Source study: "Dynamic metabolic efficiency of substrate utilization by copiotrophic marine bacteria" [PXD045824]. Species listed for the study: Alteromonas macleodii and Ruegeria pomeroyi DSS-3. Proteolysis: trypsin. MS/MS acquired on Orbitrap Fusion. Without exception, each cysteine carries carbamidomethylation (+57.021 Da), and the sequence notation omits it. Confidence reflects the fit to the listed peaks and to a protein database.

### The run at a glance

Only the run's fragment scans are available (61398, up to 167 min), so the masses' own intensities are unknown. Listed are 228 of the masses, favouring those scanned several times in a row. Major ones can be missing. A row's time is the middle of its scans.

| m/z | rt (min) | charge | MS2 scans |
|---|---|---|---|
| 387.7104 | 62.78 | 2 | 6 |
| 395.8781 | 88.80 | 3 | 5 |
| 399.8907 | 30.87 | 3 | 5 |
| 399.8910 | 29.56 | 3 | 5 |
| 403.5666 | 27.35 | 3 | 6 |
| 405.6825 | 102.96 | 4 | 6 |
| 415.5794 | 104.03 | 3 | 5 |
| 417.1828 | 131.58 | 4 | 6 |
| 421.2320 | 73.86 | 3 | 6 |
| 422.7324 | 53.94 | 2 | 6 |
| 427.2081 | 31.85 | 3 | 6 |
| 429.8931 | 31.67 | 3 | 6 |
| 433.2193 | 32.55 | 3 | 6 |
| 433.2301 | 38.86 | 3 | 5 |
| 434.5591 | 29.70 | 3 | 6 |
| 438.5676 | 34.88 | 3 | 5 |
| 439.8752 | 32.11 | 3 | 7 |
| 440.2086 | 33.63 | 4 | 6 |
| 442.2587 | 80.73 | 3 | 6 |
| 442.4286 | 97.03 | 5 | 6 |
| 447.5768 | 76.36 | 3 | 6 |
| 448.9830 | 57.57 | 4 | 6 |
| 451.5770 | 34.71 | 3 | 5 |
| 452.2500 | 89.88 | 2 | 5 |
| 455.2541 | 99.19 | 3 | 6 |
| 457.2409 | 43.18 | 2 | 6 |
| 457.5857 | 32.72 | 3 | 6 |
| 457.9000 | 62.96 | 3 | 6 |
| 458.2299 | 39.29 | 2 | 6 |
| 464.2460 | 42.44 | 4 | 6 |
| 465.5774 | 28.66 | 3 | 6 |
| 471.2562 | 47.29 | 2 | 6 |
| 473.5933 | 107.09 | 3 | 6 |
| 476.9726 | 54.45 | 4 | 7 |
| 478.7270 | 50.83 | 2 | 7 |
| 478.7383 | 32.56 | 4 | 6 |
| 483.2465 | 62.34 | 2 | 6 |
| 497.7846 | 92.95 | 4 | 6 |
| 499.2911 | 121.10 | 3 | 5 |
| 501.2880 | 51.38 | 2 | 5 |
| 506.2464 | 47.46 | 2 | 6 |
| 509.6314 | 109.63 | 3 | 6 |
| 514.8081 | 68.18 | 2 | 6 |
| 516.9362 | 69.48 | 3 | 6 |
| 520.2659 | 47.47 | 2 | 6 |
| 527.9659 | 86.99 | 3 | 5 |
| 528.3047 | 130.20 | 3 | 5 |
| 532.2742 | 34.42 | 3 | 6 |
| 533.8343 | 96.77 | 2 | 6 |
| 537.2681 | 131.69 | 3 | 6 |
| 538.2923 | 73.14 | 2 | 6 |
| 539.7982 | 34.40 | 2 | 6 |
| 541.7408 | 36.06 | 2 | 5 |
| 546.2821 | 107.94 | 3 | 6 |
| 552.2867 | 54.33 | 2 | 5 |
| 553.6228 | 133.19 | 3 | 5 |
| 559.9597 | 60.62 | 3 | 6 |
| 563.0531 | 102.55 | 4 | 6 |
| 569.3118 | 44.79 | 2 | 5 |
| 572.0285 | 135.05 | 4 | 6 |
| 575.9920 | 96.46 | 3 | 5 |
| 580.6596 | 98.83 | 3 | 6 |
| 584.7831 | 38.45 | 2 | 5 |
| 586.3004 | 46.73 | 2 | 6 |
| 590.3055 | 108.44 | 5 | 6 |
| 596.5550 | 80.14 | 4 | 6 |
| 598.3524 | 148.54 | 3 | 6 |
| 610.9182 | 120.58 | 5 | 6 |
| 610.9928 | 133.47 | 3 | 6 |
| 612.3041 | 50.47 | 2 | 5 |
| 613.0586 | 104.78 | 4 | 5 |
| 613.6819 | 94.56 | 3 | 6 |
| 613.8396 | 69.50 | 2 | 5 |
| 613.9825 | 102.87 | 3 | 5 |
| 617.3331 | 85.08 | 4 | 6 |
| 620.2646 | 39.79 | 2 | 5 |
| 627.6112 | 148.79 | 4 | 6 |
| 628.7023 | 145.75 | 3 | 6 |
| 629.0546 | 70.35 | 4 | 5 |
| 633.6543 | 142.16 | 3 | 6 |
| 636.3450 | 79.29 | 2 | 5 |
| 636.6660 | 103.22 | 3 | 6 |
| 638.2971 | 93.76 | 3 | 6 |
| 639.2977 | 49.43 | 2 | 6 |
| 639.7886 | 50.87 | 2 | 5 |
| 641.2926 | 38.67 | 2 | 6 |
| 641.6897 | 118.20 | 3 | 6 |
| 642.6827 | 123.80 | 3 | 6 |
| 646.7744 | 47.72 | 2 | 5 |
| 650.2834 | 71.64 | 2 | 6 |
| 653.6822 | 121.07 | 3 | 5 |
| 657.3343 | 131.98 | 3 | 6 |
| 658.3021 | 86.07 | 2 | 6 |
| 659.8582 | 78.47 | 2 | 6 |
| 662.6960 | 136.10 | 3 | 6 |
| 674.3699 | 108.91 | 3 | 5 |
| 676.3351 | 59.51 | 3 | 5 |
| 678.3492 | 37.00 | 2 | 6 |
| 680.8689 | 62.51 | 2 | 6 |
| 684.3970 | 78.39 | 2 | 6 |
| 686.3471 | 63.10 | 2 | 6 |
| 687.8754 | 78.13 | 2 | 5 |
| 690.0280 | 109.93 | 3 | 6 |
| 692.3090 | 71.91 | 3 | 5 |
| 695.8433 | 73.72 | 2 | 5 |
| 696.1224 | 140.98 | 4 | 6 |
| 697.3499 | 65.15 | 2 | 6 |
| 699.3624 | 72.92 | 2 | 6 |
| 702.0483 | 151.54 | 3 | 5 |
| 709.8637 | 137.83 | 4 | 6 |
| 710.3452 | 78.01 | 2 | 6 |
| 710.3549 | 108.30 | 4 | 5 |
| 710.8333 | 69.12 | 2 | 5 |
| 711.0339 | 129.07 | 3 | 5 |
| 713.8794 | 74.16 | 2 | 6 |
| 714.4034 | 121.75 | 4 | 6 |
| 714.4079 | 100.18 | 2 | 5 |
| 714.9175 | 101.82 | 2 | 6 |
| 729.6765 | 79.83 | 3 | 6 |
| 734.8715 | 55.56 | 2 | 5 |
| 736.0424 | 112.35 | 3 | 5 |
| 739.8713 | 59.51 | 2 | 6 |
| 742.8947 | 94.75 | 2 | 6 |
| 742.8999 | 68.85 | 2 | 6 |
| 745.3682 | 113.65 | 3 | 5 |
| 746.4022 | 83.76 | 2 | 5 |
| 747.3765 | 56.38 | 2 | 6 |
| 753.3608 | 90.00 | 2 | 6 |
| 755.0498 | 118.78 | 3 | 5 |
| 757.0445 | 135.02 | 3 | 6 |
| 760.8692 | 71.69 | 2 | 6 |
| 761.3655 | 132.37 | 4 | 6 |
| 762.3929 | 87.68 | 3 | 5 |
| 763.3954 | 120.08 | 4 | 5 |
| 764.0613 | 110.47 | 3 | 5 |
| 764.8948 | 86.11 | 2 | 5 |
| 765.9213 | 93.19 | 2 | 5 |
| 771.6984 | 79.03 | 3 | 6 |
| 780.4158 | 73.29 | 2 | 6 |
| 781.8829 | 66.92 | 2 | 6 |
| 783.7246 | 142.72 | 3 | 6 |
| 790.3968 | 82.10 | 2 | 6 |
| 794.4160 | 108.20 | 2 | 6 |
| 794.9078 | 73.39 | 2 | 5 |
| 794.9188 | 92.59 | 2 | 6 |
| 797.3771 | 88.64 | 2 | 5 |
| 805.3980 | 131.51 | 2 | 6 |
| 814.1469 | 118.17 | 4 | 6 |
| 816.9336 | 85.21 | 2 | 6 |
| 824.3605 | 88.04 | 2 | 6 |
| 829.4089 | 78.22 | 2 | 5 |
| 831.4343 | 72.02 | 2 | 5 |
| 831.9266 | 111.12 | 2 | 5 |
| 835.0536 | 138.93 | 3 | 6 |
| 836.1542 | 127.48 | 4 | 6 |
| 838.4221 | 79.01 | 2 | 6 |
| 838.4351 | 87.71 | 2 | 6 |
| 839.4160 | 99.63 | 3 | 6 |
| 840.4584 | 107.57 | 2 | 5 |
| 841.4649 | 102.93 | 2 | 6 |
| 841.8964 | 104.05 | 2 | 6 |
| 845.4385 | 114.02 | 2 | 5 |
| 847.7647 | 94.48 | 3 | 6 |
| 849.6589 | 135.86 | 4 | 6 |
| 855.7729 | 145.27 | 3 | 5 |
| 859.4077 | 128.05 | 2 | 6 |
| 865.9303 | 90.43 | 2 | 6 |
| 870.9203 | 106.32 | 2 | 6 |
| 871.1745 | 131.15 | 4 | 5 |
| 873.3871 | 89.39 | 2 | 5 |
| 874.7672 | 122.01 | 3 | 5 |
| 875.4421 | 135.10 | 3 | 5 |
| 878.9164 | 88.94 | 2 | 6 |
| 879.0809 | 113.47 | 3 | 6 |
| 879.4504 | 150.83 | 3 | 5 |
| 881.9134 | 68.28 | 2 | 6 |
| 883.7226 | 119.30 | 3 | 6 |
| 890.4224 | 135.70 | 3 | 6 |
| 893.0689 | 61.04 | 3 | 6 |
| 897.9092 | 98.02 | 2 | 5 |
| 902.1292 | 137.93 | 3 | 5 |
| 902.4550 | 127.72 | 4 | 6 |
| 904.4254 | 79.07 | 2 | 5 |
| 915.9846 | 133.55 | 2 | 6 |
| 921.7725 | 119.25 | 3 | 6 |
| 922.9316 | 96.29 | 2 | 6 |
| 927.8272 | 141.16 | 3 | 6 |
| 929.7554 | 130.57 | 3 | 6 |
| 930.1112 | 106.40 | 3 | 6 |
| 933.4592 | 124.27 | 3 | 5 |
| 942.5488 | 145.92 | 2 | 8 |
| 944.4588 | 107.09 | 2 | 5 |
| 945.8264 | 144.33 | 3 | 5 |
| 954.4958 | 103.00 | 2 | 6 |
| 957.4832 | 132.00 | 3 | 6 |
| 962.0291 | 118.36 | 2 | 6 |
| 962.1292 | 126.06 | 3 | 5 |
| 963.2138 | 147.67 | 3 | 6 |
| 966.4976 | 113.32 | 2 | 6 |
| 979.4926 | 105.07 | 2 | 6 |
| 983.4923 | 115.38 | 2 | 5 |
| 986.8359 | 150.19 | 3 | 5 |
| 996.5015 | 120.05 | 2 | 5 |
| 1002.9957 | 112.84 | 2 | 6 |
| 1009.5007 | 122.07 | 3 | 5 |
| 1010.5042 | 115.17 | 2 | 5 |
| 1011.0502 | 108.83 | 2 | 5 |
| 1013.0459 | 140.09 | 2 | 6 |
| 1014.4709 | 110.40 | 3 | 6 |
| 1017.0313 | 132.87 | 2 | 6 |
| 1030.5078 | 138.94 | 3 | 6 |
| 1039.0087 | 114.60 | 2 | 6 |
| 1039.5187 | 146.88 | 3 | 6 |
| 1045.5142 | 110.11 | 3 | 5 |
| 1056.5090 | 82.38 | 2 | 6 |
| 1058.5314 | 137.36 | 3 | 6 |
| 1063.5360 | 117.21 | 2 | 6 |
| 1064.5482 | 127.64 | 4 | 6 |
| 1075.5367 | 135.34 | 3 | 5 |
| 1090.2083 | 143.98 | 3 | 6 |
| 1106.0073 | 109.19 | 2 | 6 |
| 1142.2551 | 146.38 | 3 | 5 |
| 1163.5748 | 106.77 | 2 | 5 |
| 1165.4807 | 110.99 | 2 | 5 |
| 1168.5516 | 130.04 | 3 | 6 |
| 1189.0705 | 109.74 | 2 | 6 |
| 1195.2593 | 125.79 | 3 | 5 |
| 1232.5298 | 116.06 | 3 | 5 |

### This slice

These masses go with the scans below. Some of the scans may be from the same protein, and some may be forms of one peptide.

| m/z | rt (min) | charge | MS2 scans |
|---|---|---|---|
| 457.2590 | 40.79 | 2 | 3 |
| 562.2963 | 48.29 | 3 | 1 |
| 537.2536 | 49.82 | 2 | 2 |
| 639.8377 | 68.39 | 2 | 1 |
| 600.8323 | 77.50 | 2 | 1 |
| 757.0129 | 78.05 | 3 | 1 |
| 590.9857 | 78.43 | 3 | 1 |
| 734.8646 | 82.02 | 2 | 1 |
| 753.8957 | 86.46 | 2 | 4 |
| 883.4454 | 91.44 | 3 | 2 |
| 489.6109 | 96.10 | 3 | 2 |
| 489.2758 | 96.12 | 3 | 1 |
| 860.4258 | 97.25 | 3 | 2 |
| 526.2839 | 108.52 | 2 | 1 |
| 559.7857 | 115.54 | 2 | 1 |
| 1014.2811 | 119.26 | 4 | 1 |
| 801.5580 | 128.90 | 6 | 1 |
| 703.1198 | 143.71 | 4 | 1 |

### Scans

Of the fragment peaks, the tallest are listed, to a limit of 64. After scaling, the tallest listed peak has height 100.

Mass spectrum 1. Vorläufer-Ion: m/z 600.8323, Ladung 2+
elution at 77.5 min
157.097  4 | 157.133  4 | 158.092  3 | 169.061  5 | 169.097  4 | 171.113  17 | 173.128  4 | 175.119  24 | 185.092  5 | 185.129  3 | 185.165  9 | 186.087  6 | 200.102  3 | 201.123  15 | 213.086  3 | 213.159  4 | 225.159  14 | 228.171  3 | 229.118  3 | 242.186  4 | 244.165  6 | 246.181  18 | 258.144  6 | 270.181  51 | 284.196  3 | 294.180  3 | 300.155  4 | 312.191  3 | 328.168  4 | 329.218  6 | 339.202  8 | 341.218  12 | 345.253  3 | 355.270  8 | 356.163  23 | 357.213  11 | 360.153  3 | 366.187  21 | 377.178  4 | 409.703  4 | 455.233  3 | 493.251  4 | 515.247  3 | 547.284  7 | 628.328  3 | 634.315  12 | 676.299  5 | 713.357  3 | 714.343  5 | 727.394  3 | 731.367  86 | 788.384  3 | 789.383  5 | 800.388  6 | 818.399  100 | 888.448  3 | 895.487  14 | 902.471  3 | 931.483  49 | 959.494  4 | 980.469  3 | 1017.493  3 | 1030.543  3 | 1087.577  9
Hits:
- LGVISPSGLSDR (prob. 0.99)
From: Glycosyl transferase, family 25 (SPO3385, Q5LN27)
Annotated peaks:
157.097,int GV
158.092,y1-NH3
171.113,b2
173.128,int IS-CO
175.119,y1
185.092,int SP
185.165,int VI-CO
201.123,int IS
213.159,int VI
242.186,a3
258.144,int SGL
270.181,b3
357.213,int GVIS
360.153,y3-NH3
366.187,y7++
377.178,y3
409.703,y8++
547.284,y5
634.315,y6
713.357,y7-H2O
714.343,y7-NH3
731.367,y7
800.388,y8-H2O
818.399,y8
931.483,y9
1030.543,y10
1087.577,y11

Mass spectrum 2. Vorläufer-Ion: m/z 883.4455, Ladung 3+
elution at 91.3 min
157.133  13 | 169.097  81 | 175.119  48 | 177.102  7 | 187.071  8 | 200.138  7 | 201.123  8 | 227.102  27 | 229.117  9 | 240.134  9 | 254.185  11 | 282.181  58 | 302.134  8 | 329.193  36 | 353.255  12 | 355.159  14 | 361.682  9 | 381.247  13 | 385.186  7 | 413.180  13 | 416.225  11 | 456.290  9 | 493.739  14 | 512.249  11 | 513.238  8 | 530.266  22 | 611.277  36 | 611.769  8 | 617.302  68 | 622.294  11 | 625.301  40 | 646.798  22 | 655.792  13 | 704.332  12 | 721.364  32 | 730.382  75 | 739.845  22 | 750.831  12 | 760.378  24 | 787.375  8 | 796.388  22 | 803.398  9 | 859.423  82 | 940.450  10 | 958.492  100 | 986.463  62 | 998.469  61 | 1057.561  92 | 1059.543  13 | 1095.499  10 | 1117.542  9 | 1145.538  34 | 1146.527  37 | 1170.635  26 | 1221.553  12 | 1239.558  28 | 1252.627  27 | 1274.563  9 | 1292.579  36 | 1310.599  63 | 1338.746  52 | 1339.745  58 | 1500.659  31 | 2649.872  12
Hits:
- AGEINHVSTGEGSAPAIVVEISNSPGR (prob. 0.99)
From: histidine kinase (SPO2036, Q5LRT8)
Annotated peaks:
169.097,int AP
175.119,y1
187.071,int GE
201.123,int IS
229.117,int VE
240.134,int APA
282.181,int PAI
329.193,y3
381.247,int PAIV
416.225,y4
512.249,y5-H2O
513.238,y5-NH3
530.266,y5
611.277,b13-H2O++
611.769,b13-NH3++
617.302,y6
622.294,b6
646.798,b14-H2O++
655.792,b14++
704.332,b15++
721.364,b7
730.382,y7
739.845,b16++
787.375,b17-H2O++
796.388,b17++
859.423,y8
958.492,y9
1057.561,y10
1095.499,b11
1170.635,y11
1221.553,b13-H2O
1239.558,b13
1292.579,b14-H2O
1310.599,b14
1338.746,y13
1339.745,y13 isotope
Likely co-fragmented peptide: RPEGANPFEFPEQCPECGSPAIR [z=3] - y4 456.290, b6 625.301, y7 760.378, b9 998.469, b10 1145.538, y11 1274.563, y13 1500.659

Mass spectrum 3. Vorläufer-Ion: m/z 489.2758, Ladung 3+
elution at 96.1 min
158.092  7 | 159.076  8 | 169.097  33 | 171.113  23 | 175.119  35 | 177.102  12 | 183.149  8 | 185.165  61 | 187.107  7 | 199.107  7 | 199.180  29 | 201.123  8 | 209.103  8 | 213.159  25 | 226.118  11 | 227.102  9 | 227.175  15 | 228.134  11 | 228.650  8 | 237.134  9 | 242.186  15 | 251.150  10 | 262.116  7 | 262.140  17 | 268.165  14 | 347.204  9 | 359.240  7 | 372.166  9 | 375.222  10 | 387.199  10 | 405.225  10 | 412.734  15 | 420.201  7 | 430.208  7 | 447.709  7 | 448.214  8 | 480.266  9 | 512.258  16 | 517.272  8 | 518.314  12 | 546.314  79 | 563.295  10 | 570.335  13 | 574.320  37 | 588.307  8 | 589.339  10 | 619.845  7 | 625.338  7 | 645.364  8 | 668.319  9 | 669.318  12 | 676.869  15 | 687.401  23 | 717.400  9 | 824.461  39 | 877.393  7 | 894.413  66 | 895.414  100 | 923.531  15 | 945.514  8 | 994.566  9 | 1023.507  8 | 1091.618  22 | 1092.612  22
Hits:
- IGGFPAVHLAQLDK (prob. 0.99)
From: THUMP domain-containing protein (SPOA0322, Q5LKQ9)
Annotated peaks:
171.113,b2
228.134,b3
262.116,int GGF
262.140,y2
268.165,int PAV
375.222,y3
405.225,int PAVH
412.734,y7++
574.320,y5
619.845,y11++
676.869,y13++
687.401,y6
824.461,y7
923.531,y8
994.566,y9

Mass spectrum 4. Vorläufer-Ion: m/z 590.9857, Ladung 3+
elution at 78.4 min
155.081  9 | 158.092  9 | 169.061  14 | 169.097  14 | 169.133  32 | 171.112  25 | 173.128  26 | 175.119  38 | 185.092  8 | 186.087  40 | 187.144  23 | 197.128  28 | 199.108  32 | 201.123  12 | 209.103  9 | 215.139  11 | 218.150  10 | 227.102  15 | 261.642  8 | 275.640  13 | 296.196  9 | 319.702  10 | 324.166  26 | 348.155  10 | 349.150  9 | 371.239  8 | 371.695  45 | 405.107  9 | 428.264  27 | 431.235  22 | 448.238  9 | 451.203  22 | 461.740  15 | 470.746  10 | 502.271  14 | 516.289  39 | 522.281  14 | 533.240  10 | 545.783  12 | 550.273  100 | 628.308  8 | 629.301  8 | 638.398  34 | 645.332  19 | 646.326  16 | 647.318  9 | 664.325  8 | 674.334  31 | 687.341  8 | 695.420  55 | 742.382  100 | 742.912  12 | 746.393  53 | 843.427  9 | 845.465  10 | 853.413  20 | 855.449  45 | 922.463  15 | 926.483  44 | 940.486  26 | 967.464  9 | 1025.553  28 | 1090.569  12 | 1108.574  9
Hits:
- HAGQGVPVVACGPLGPVR (prob. 0.99)
From: 2-dehydro-3-deoxygalactonokinase, putative (SPO0785, Q5LVB7)
Annotated peaks:
158.092,y1-NH3
175.119,y1
209.103,b2
275.640,b6++
296.196,int VPV
319.702,y6++
324.166,b7++
371.239,y3
428.264,y4
451.203,b5
522.281,a6
533.240,b6-NH3
550.273,b6
638.398,y6
647.318,b7
695.420,y7
746.393,b8
845.465,b9
855.449,y8
926.483,y9
1025.553,y10
Likely co-fragmented peptide: ANYTTLPAPTPEGGLNR [z=3] - b2 186.087, b3 349.150, y5 516.289, y6 645.332, b6 664.325, y7 742.382, y8 843.427, y9 940.486, y11 1108.574

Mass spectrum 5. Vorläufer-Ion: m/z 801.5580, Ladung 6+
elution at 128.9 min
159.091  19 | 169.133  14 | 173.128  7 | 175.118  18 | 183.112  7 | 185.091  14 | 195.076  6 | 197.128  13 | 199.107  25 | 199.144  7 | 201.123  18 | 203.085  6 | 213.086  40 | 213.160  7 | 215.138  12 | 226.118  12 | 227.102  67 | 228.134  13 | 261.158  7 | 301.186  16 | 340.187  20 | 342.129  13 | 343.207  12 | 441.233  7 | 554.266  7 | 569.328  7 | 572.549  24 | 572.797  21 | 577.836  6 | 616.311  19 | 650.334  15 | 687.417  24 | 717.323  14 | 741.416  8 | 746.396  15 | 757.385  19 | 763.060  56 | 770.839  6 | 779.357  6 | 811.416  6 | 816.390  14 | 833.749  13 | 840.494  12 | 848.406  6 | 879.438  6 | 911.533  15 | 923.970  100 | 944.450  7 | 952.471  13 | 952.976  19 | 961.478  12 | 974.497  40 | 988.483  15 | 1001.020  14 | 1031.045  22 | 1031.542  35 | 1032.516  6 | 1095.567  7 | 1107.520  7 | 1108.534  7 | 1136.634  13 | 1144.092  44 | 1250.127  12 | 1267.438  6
Hits: no confident match

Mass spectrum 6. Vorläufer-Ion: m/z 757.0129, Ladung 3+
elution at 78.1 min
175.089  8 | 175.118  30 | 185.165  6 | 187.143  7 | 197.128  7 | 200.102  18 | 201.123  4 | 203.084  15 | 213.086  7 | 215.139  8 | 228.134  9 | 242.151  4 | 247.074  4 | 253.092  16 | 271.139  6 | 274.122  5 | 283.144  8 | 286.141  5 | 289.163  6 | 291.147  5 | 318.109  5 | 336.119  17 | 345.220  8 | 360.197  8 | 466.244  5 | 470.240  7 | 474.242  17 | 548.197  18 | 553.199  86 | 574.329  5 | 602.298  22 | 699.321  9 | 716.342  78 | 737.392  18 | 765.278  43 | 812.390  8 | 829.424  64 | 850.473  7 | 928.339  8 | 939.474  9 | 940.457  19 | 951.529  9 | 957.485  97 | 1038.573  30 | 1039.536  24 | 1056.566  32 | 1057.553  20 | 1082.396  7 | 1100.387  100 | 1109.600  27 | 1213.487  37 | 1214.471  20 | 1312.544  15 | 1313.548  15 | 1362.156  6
Hits:
- HDQGDPDYGDLVQINQNANR (prob. 0.99)
From: histidine kinase (SPO2036, Q5LRT8)
Annotated peaks:
175.118,y1
213.086,int DP
228.134,int VQ
242.151,int QI
253.092,b2
286.141,int GDL
289.163,y2
336.119,int DYG
360.197,y3
474.242,y4
548.197,int PDYGD
553.199,b5
602.298,y5
699.321,y6-NH3
716.342,y6
765.278,b7
812.390,y7-NH3
829.424,y7
928.339,b8
940.457,y8-NH3
957.485,y8
1039.536,y9-NH3
1100.387,b10
1213.487,b11
1312.544,b12
1313.548,b12 isotope

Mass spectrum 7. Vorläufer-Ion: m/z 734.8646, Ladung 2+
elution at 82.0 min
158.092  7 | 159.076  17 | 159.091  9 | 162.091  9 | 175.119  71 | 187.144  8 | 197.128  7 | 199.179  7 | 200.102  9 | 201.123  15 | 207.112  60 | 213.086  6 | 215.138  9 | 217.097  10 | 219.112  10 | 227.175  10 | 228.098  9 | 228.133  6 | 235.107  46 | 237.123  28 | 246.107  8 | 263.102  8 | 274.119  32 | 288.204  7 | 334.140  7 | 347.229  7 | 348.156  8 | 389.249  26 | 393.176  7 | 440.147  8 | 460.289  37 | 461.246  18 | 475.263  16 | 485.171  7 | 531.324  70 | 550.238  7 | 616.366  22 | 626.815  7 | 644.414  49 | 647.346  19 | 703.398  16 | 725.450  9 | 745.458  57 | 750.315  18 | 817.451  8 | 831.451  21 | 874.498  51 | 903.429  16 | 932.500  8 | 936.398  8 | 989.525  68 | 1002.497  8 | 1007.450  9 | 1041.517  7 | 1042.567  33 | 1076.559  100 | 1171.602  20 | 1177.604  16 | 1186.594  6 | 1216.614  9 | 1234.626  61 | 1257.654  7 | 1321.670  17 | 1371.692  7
Hits:
- FSGTSDETLAATLR (prob. 0.99)
From: histidine kinase (SPO2036, Q5LRT8)
Annotated peaks:
158.092,y1-NH3
159.076,int GT
175.119,y1
187.144,int TL-CO
197.128,int TL-H2O
207.112,a2
215.138,int TL
217.097,b2-H2O
228.098,int SGT-H2O
235.107,b2
246.107,int SGT
274.119,b3-H2O
288.204,y2
389.249,y3
393.176,b4
460.289,y4
531.324,y5
644.414,y6
745.458,y7
874.498,y8
989.525,y9
1076.559,y10
1177.604,y11
1216.614,y12-H2O
1234.626,y12
1321.670,y13
Likely co-fragmented peptide: AKADIILISGGNGGTGASPATSIK [z=3] - y3 347.229, y6 616.366, y7 703.398, b7 725.450, y9 831.451, y10 932.500

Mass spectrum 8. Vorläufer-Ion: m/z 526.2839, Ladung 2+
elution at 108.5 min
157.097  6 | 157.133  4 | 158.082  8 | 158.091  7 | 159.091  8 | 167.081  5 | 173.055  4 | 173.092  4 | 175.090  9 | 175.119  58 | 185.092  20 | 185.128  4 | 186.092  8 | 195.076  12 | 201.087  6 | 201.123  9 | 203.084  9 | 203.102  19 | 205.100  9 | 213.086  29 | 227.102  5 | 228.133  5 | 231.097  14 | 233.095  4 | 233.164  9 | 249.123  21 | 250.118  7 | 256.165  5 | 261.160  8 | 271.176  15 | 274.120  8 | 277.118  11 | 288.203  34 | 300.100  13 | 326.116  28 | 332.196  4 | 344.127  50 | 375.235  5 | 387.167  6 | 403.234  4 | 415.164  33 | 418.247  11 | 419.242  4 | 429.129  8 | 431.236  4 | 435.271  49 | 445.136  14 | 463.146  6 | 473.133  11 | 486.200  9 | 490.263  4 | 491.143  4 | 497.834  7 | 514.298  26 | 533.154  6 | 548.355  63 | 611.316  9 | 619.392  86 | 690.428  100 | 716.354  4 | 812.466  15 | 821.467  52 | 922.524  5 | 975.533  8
Hits:
- ETMAALFLR (prob. 0.99)
From: THUMP domain-containing protein (SPOA0322, Q5LKQ9)
Annotated peaks:
157.133,int AL-CO
158.091,y1-NH3
175.090,int MA-CO
175.119,y1
185.128,int AL
203.084,int MA
203.102,a2
205.100,int TM-CO
213.086,b2-H2O
231.097,b2
233.095,int TM
233.164,int LF-CO
256.165,int AAL
261.160,int LF
271.176,y2-NH3
274.120,int MAA
288.203,y2
332.196,int ALF
344.127,b3-H2O
403.234,int AALF
415.164,b4-H2O
418.247,y3-NH3
435.271,y3
486.200,b5-H2O
548.355,y4
619.392,y5
690.428,y6
821.467,y7
922.524,y8

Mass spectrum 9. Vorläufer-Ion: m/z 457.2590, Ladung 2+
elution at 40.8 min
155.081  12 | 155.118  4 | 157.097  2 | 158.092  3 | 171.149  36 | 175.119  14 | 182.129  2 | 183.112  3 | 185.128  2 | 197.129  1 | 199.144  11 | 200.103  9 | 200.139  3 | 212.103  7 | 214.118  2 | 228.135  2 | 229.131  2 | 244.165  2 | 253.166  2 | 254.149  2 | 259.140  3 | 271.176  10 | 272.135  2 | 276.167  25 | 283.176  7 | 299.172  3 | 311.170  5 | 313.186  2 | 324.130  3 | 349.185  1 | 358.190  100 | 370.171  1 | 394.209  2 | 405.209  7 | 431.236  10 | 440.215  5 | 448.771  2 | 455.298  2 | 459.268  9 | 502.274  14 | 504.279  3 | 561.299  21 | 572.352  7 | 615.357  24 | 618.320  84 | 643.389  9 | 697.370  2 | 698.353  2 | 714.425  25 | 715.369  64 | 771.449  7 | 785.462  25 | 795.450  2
Hits:
- VVPGGVETR (prob. 0.99)
From: THUMP domain-containing protein (SPOA0322, Q5LKQ9)
Annotated peaks:
155.081,int PG
157.097,int GV
158.092,y1-NH3
171.149,a2
175.119,y1
197.129,int VP
199.144,b2
212.103,int PGG
214.118,int GGV
254.149,int VPG
259.140,y2-NH3
276.167,y2
311.170,int VPGG
349.185,y7-H2O++
358.190,y7++
405.209,y3
440.215,int PGGVE
504.279,y4
561.299,y5
618.320,y6
698.353,y7-NH3
715.369,y7

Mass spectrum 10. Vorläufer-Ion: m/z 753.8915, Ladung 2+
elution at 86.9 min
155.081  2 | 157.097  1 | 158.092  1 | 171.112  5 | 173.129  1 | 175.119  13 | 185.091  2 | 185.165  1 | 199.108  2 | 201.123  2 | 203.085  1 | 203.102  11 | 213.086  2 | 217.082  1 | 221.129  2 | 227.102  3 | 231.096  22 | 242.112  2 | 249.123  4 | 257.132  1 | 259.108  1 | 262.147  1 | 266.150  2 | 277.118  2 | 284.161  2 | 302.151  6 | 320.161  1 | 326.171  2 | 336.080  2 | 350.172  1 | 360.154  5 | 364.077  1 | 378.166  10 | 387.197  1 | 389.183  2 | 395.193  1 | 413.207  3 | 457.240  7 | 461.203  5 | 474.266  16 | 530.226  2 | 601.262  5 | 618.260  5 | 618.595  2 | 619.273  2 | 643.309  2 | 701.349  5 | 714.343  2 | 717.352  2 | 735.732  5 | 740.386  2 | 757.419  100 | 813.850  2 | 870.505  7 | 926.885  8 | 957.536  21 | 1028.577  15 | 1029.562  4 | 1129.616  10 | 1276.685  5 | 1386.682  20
Hits:
- TEFTASIPSVPTTR (prob. 0.99)
From: histidine kinase (SPO2036, Q5LRT8)
Annotated peaks:
157.097,int PS-CO
158.092,y1-NH3
171.112,int PT-CO
173.129,int SI-CO
175.119,y1
185.091,int PS
199.108,int PT
201.123,int SI
203.102,a2
213.086,b2-H2O
221.129,int FT-CO
231.096,b2
249.123,int FT
259.108,int EF-H2O
266.150,int PSV-H2O
277.118,int EF
284.161,int PSV
302.151,int FTA-H2O
320.161,int FTA
350.172,a3
360.154,b3-H2O
378.166,b3
457.240,y4-NH3
461.203,b4-H2O
474.266,y4
619.273,b6-H2O
740.386,y7-NH3
757.419,y7
870.505,y8
957.536,y9
1028.577,y10
1129.616,y11
1276.685,y12

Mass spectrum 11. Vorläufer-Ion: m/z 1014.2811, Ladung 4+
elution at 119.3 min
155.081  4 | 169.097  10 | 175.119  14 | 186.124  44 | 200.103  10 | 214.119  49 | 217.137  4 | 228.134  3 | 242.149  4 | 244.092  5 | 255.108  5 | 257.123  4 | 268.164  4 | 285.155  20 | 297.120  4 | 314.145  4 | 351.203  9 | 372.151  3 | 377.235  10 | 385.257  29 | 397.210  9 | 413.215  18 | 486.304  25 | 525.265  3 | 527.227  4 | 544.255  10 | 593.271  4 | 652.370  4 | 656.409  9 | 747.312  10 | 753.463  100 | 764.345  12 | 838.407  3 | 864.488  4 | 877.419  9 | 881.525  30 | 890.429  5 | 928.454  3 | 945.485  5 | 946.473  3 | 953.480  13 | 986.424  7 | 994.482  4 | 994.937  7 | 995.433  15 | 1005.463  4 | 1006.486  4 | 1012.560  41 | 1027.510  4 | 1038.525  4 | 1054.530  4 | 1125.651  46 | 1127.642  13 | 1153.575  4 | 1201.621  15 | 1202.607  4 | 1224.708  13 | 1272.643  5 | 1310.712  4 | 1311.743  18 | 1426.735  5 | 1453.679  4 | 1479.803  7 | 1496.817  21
Hits:
- NVAQMGYIQFQTRPVTAPAIDQQGQSVLMQPGLTPLR (prob. 0.99)
From: Glycosyl transferase, family 25 (SPO3385, Q5LN27)
Annotated peaks:
155.081,int PG
169.097,int AP
175.119,y1
186.124,a2
200.103,int AQ
214.119,b2
242.149,int IQ
244.092,int DQ
257.123,int QQ
268.164,int PGL
285.155,b3
314.145,int QQG
372.151,int DQQ
377.235,y7++
385.257,y3
397.210,int PAID
413.215,b4
486.304,y4
525.265,int PAIDQ
527.227,b5-NH3
544.255,b5
656.409,y6
747.312,b7-NH3
753.463,y7
764.345,b7
864.488,y8-NH3
877.419,b8
881.525,y8
953.480,b17++
1012.560,y9
1125.651,y10
1224.708,y11
1311.743,y12
1479.803,y14-NH3
1496.817,y14

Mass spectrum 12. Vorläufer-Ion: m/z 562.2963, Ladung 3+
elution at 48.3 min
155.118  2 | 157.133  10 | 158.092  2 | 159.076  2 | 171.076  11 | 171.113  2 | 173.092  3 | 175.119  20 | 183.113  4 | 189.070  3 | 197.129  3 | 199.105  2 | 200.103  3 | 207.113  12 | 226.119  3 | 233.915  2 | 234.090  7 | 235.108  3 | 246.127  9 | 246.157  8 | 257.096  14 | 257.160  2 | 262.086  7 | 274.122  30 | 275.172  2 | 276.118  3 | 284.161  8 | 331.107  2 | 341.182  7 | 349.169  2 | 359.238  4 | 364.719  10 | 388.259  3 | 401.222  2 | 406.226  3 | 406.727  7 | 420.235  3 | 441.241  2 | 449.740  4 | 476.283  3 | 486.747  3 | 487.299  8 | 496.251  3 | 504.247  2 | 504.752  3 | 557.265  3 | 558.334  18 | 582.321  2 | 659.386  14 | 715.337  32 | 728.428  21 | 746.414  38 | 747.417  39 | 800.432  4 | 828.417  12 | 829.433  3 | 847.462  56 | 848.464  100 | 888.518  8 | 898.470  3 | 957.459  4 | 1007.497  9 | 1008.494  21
Hits:
- VRDEGTGIEPDKLQK (prob. 0.90)
From: histidine kinase (SPO2036, Q5LRT8)
Annotated peaks:
257.160,y2-H2O
275.172,y2
349.169,b7-H2O++
364.719,y6++
388.259,y3
420.235,y7-H2O++
557.265,b5
715.337,b7
728.428,y6
828.417,b8
957.459,b9
Likely co-fragmented peptide: ICTSTAQIAR [z=2] - y1 175.119, y2 246.157, b2 274.122, y3 359.238, y4 487.299, y5 558.334, y6 659.386, y7 746.414, y8 847.462, y9 1007.497

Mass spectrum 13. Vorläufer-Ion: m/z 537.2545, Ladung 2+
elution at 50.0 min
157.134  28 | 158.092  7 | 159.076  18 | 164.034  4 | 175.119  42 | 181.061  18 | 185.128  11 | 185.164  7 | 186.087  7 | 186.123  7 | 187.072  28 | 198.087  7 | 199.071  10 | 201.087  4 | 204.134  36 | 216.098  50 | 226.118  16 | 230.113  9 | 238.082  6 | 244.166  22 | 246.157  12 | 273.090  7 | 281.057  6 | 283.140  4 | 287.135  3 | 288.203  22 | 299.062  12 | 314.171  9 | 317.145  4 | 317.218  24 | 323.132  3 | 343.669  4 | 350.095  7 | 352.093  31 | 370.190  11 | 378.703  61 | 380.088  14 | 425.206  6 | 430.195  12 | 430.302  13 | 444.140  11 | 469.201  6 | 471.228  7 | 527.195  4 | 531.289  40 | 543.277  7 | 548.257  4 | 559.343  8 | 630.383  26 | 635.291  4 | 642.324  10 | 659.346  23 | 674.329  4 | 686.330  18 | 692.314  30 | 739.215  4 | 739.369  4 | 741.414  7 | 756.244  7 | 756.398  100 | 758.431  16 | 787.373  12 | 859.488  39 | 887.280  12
Hits:
- DAMPQGGEIR (prob. 0.99)
From: histidine kinase (SPO2036, Q5LRT8)
Annotated peaks:
158.092,y1-NH3
159.076,a2
175.119,y1
187.072,b2
283.140,int PQG
288.203,y2
370.190,y7-NH3++
378.703,y7++
469.201,int PQGGE
471.228,y9-NH3++
531.289,y5
642.324,y6-NH3
659.346,y6
739.369,y7-NH3
756.398,y7
Likely co-fragmented peptide: SQTQAEILGK [z=2] - y2 204.134, b2 216.098, b3 317.145, y3 317.218, y4 430.302, y5 559.343, y6 630.383, y8 859.488

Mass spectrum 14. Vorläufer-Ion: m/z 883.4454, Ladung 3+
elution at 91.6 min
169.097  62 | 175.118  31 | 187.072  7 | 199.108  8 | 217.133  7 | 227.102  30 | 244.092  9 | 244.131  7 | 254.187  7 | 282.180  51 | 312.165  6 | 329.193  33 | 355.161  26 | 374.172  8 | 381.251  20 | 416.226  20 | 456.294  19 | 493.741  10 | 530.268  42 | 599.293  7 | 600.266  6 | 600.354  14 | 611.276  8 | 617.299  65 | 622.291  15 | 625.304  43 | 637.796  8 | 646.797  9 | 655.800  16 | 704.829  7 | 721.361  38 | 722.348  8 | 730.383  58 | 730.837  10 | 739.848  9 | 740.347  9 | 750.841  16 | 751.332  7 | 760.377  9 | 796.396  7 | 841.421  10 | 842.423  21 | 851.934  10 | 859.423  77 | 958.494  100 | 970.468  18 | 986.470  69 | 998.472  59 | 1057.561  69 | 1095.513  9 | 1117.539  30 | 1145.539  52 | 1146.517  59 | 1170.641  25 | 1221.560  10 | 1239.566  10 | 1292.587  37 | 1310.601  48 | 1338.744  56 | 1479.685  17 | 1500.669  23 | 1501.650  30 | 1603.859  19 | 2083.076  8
The same precursor as scan 2 and at about the same time. The peaks in common include that scan's y5, y6, y7, y8, y9, y10, y11 and y13.
Hits:
- AGEINHVSTGEGSAPAIVVEISNSPGR (prob. 0.99)
From: histidine kinase (SPO2036, Q5LRT8)
Annotated peaks:
169.097,int AP
175.118,y1
187.072,int GE
244.092,int GEG
282.180,int PAI
312.165,y3-NH3
329.193,y3
381.251,int PAIV
416.226,y4
530.268,y5
599.293,y6-H2O
600.266,y6-NH3
611.276,b13-H2O++
617.299,y6
622.291,b6
646.797,b14-H2O++
655.800,b14++
721.361,b7
730.383,y7
730.837,b16-H2O++
739.848,b16++
740.347,b16++ isotope
796.396,b17++
841.421,y8-H2O
859.423,y8
958.494,y9
1057.561,y10
1095.513,b11
1170.641,y11
1221.560,b13-H2O
1239.566,b13
1292.587,b14-H2O
1310.601,b14
1338.744,y13
Likely co-fragmented peptide: RPEGANPFEFPEQCPECGSPAIR [z=3] - y4 456.294, b6 625.304, y7 760.377, y9 986.470, b9 998.472, b10 1145.539

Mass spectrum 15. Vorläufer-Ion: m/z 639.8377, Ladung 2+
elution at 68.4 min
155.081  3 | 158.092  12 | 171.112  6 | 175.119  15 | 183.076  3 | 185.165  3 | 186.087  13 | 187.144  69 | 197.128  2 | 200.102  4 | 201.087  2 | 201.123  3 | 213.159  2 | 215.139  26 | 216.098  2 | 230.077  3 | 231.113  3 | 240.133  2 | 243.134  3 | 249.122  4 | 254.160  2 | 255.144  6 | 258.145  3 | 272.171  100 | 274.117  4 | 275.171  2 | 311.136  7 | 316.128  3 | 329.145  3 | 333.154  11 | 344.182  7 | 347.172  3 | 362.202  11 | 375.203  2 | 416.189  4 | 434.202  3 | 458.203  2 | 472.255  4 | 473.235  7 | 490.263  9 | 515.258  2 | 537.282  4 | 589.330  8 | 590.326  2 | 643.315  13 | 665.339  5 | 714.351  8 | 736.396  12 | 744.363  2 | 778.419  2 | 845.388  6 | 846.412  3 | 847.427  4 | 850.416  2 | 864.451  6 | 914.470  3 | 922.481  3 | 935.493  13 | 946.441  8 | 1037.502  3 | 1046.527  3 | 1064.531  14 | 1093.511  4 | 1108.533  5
Hits:
- TLEAQFVQSQK (prob. 0.99)
From: histidine kinase (SPO2036, Q5LRT8)
Annotated peaks:
187.144,a2
197.128,b2-H2O
215.139,b2
258.145,y2-NH3
275.171,y2
311.136,int EAQ-H2O
329.145,int EAQ
344.182,b3
347.172,int AQF
362.202,y3
375.203,int QFV
472.255,y4-H2O
473.235,y4-NH3
490.263,y4
589.330,y5
736.396,y6
847.427,y7-NH3
864.451,y7
935.493,y8
1046.527,y9-H2O
1064.531,y9
Likely co-fragmented peptide: NAFTMAGAAGDPR [z=2] - y1 175.119, b2 186.087, y2 272.171, b3 333.154, b4 434.202, y5 515.258, y7 643.315, y8 714.351, y9 845.388, y10 946.441, y11 1093.511

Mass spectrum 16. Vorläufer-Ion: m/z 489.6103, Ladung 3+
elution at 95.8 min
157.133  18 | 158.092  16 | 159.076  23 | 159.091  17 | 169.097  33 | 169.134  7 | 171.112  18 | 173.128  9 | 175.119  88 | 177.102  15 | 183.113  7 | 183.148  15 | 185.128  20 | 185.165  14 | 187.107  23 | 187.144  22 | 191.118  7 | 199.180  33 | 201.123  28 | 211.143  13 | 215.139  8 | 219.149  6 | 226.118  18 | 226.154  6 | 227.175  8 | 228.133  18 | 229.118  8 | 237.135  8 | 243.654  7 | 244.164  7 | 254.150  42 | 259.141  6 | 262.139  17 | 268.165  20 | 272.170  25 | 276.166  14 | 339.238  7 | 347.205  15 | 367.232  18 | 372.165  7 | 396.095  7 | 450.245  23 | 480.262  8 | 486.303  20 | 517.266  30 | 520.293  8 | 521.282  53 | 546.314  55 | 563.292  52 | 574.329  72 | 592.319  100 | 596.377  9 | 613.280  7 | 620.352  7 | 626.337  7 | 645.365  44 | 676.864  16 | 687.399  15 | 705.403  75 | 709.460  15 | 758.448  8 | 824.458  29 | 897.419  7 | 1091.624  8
Hits:
- IGGFPAVHLAQLDK picked at isotope +1 (prob. 0.99)
From: THUMP domain-containing protein (SPOA0322, Q5LKQ9)
Annotated peaks:
171.112,b2
228.133,b3
262.139,y2
546.314,b11++
574.329,y5
676.864,y13++
687.399,y6
824.458,y7
1091.624,y10

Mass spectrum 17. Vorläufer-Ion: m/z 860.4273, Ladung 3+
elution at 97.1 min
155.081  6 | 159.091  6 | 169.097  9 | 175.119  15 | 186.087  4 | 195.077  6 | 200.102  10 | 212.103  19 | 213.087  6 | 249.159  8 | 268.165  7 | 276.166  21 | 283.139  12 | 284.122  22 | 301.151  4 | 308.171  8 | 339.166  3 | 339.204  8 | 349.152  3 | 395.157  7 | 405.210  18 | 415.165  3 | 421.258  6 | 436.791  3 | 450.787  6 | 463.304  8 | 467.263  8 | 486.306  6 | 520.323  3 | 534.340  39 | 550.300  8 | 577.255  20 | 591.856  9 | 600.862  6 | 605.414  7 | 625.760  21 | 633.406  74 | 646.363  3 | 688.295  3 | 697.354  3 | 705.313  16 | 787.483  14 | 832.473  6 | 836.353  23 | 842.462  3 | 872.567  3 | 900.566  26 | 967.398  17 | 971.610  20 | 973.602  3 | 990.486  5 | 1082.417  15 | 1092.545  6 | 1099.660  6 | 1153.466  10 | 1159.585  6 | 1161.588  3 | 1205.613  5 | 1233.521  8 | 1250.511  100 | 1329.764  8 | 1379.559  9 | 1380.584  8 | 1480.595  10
Hits:
- VLLHAVPGLAQTEPADMMQGDETR (prob. 0.99)
From: 2-dehydro-3-deoxygalactonokinase, putative (SPO0785, Q5LVB7)
Annotated peaks:
155.081,int PG
169.097,int PA
175.119,y1
186.087,int QG
200.102,int AQ
268.165,int AVP
276.166,y2
283.139,int AQT-H2O
284.122,int PAD
301.151,int AQT
308.171,int HAV
339.204,int PGLA
405.210,y3
415.165,int PADM
421.258,int LHAV
450.787,b9++
463.304,b4
467.263,int PGLAQ
486.306,b10++
534.340,b5
577.255,y5
591.856,b12-H2O++
600.862,b12++
605.414,a6
625.760,y11++
633.406,b6
688.295,y6-NH3
705.313,y6
787.483,b8
836.353,y7
872.567,a9
900.566,b9
967.398,y8
971.610,b10
1082.417,y9
1099.660,b11
1153.466,y10
1250.511,y11
1329.764,b13
1379.559,y12
1480.595,y13

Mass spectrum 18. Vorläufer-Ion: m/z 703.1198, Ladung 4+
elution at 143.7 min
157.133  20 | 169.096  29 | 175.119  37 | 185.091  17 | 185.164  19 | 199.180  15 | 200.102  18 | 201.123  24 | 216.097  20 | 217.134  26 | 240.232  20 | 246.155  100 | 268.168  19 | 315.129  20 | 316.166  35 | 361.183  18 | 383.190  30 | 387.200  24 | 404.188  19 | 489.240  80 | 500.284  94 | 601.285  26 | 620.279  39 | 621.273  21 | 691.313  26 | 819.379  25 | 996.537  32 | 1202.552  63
Hits:
- AQANALVSQLPFAALLPAVDGAAMGADAR (prob. 0.90)
From: Glycosyl transferase, family 25 (SPO3385, Q5LN27)
Annotated peaks:
169.096,int PA
175.119,y1
200.102,b2
216.097,int SQ
246.155,y2
315.129,int DGAA
316.166,int PFA
361.183,y3
383.190,int PAVD
387.200,int PFAA
489.240,y5
500.284,int PFAAL
601.285,y13++
620.279,y6
691.313,y7
819.379,y9
996.537,b10

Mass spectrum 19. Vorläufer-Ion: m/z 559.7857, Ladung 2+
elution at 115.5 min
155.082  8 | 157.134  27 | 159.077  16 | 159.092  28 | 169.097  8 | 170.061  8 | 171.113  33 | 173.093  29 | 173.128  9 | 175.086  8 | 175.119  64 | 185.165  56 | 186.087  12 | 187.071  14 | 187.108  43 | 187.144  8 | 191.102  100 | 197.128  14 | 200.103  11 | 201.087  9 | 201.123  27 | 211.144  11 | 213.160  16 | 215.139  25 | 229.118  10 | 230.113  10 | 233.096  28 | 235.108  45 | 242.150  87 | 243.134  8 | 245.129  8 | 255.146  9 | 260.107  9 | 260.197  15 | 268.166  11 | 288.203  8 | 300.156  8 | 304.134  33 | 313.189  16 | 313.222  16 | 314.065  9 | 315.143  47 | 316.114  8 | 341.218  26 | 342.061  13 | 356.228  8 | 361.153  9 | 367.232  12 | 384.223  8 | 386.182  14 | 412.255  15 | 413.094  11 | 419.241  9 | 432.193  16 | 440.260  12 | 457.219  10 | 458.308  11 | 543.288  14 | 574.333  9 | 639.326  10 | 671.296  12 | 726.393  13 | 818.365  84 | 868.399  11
Hits:
- AGLVAAWGAMTA (prob. 0.80)
From: 2-dehydro-3-deoxygalactonokinase, putative (SPO0785, Q5LVB7), if the peptide is right
Annotated peaks:
159.092,imm. W
173.093,y2-H2O
191.102,y2
242.150,b3
260.107,int GAM
304.134,y3-H2O
313.222,a4
315.143,int AWG
341.218,b4
361.153,int GAMT
386.182,int AAWG
412.255,b5
432.193,y5-H2O
726.393,b8

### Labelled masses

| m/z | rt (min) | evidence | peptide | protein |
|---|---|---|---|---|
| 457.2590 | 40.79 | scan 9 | VVPGGVETR | THUMP domain-containing protein (Q5LKQ9) |
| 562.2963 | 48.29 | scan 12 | VRDEGTGIEPDKLQK | histidine kinase (Q5LRT8) |
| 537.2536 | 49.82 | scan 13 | DAMPQGGEIR | histidine kinase (Q5LRT8) |
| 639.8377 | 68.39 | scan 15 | TLEAQFVQSQK | histidine kinase (Q5LRT8) |
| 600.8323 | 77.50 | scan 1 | LGVISPSGLSDR | Glycosyl transferase, family 25 (Q5LN27) |
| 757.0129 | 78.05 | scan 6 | HDQGDPDYGDLVQINQNANR | histidine kinase (Q5LRT8) |
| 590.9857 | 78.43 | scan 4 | HAGQGVPVVACGPLGPVR | 2-dehydro-3-deoxygalactonokinase, putative (Q5LVB7) |
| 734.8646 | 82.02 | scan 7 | FSGTSDETLAATLR | histidine kinase (Q5LRT8) |
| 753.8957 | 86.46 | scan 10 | TEFTASIPSVPTTR | histidine kinase (Q5LRT8) |
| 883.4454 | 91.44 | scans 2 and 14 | AGEINHVSTGEGSAPAIVVEISNSPGR | histidine kinase (Q5LRT8) |
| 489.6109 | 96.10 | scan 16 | IGGFPAVHLAQLDK picked at isotope +1 | THUMP domain-containing protein (Q5LKQ9) |
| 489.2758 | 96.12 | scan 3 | IGGFPAVHLAQLDK | THUMP domain-containing protein (Q5LKQ9) |
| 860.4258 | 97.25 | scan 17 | VLLHAVPGLAQTEPADMMQGDETR | 2-dehydro-3-deoxygalactonokinase, putative (Q5LVB7) |
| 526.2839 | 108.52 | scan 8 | ETMAALFLR | THUMP domain-containing protein (Q5LKQ9) |
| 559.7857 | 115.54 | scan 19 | AGLVAAWGAMTA (uncertain) | 2-dehydro-3-deoxygalactonokinase, putative (Q5LVB7), if the peptide is right |
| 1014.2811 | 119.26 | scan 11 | NVAQMGYIQFQTRPVTAPAIDQQGQSVLMQPGLTPLR | Glycosyl transferase, family 25 (Q5LN27) |
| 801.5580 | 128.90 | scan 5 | no label | - |
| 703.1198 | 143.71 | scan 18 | AQANALVSQLPFAALLPAVDGAAMGADAR | Glycosyl transferase, family 25 (Q5LN27) |

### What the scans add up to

- Scans 1, 11 and 18: 3 peptides of Glycosyl transferase, family 25 (SPO3385, Q5LN27). These scans cover residues 55-83, 149-185 and 224-235 of its 273 residues.
- Scans 2, 6, 7, 10, 12, 13, 14 and 15: 7 peptides of histidine kinase (SPO2036, Q5LRT8). These scans cover residues 2-15, 112-125, 233-259, 384-394, 427-446, 522-531 and 560-574 of its 768 residues.
- Scans 3, 8, 9 and 16: 3 peptides of THUMP domain-containing protein (SPOA0322, Q5LKQ9). These scans cover residues 35-43, 66-79 and 173-181 of its 372 residues.
- Scans 4 and 17: 2 peptides of 2-dehydro-3-deoxygalactonokinase, putative (SPO0785, Q5LVB7). These scans cover residues 50-67 and 89-112 of its 284 residues. Scan 19 may belong here too.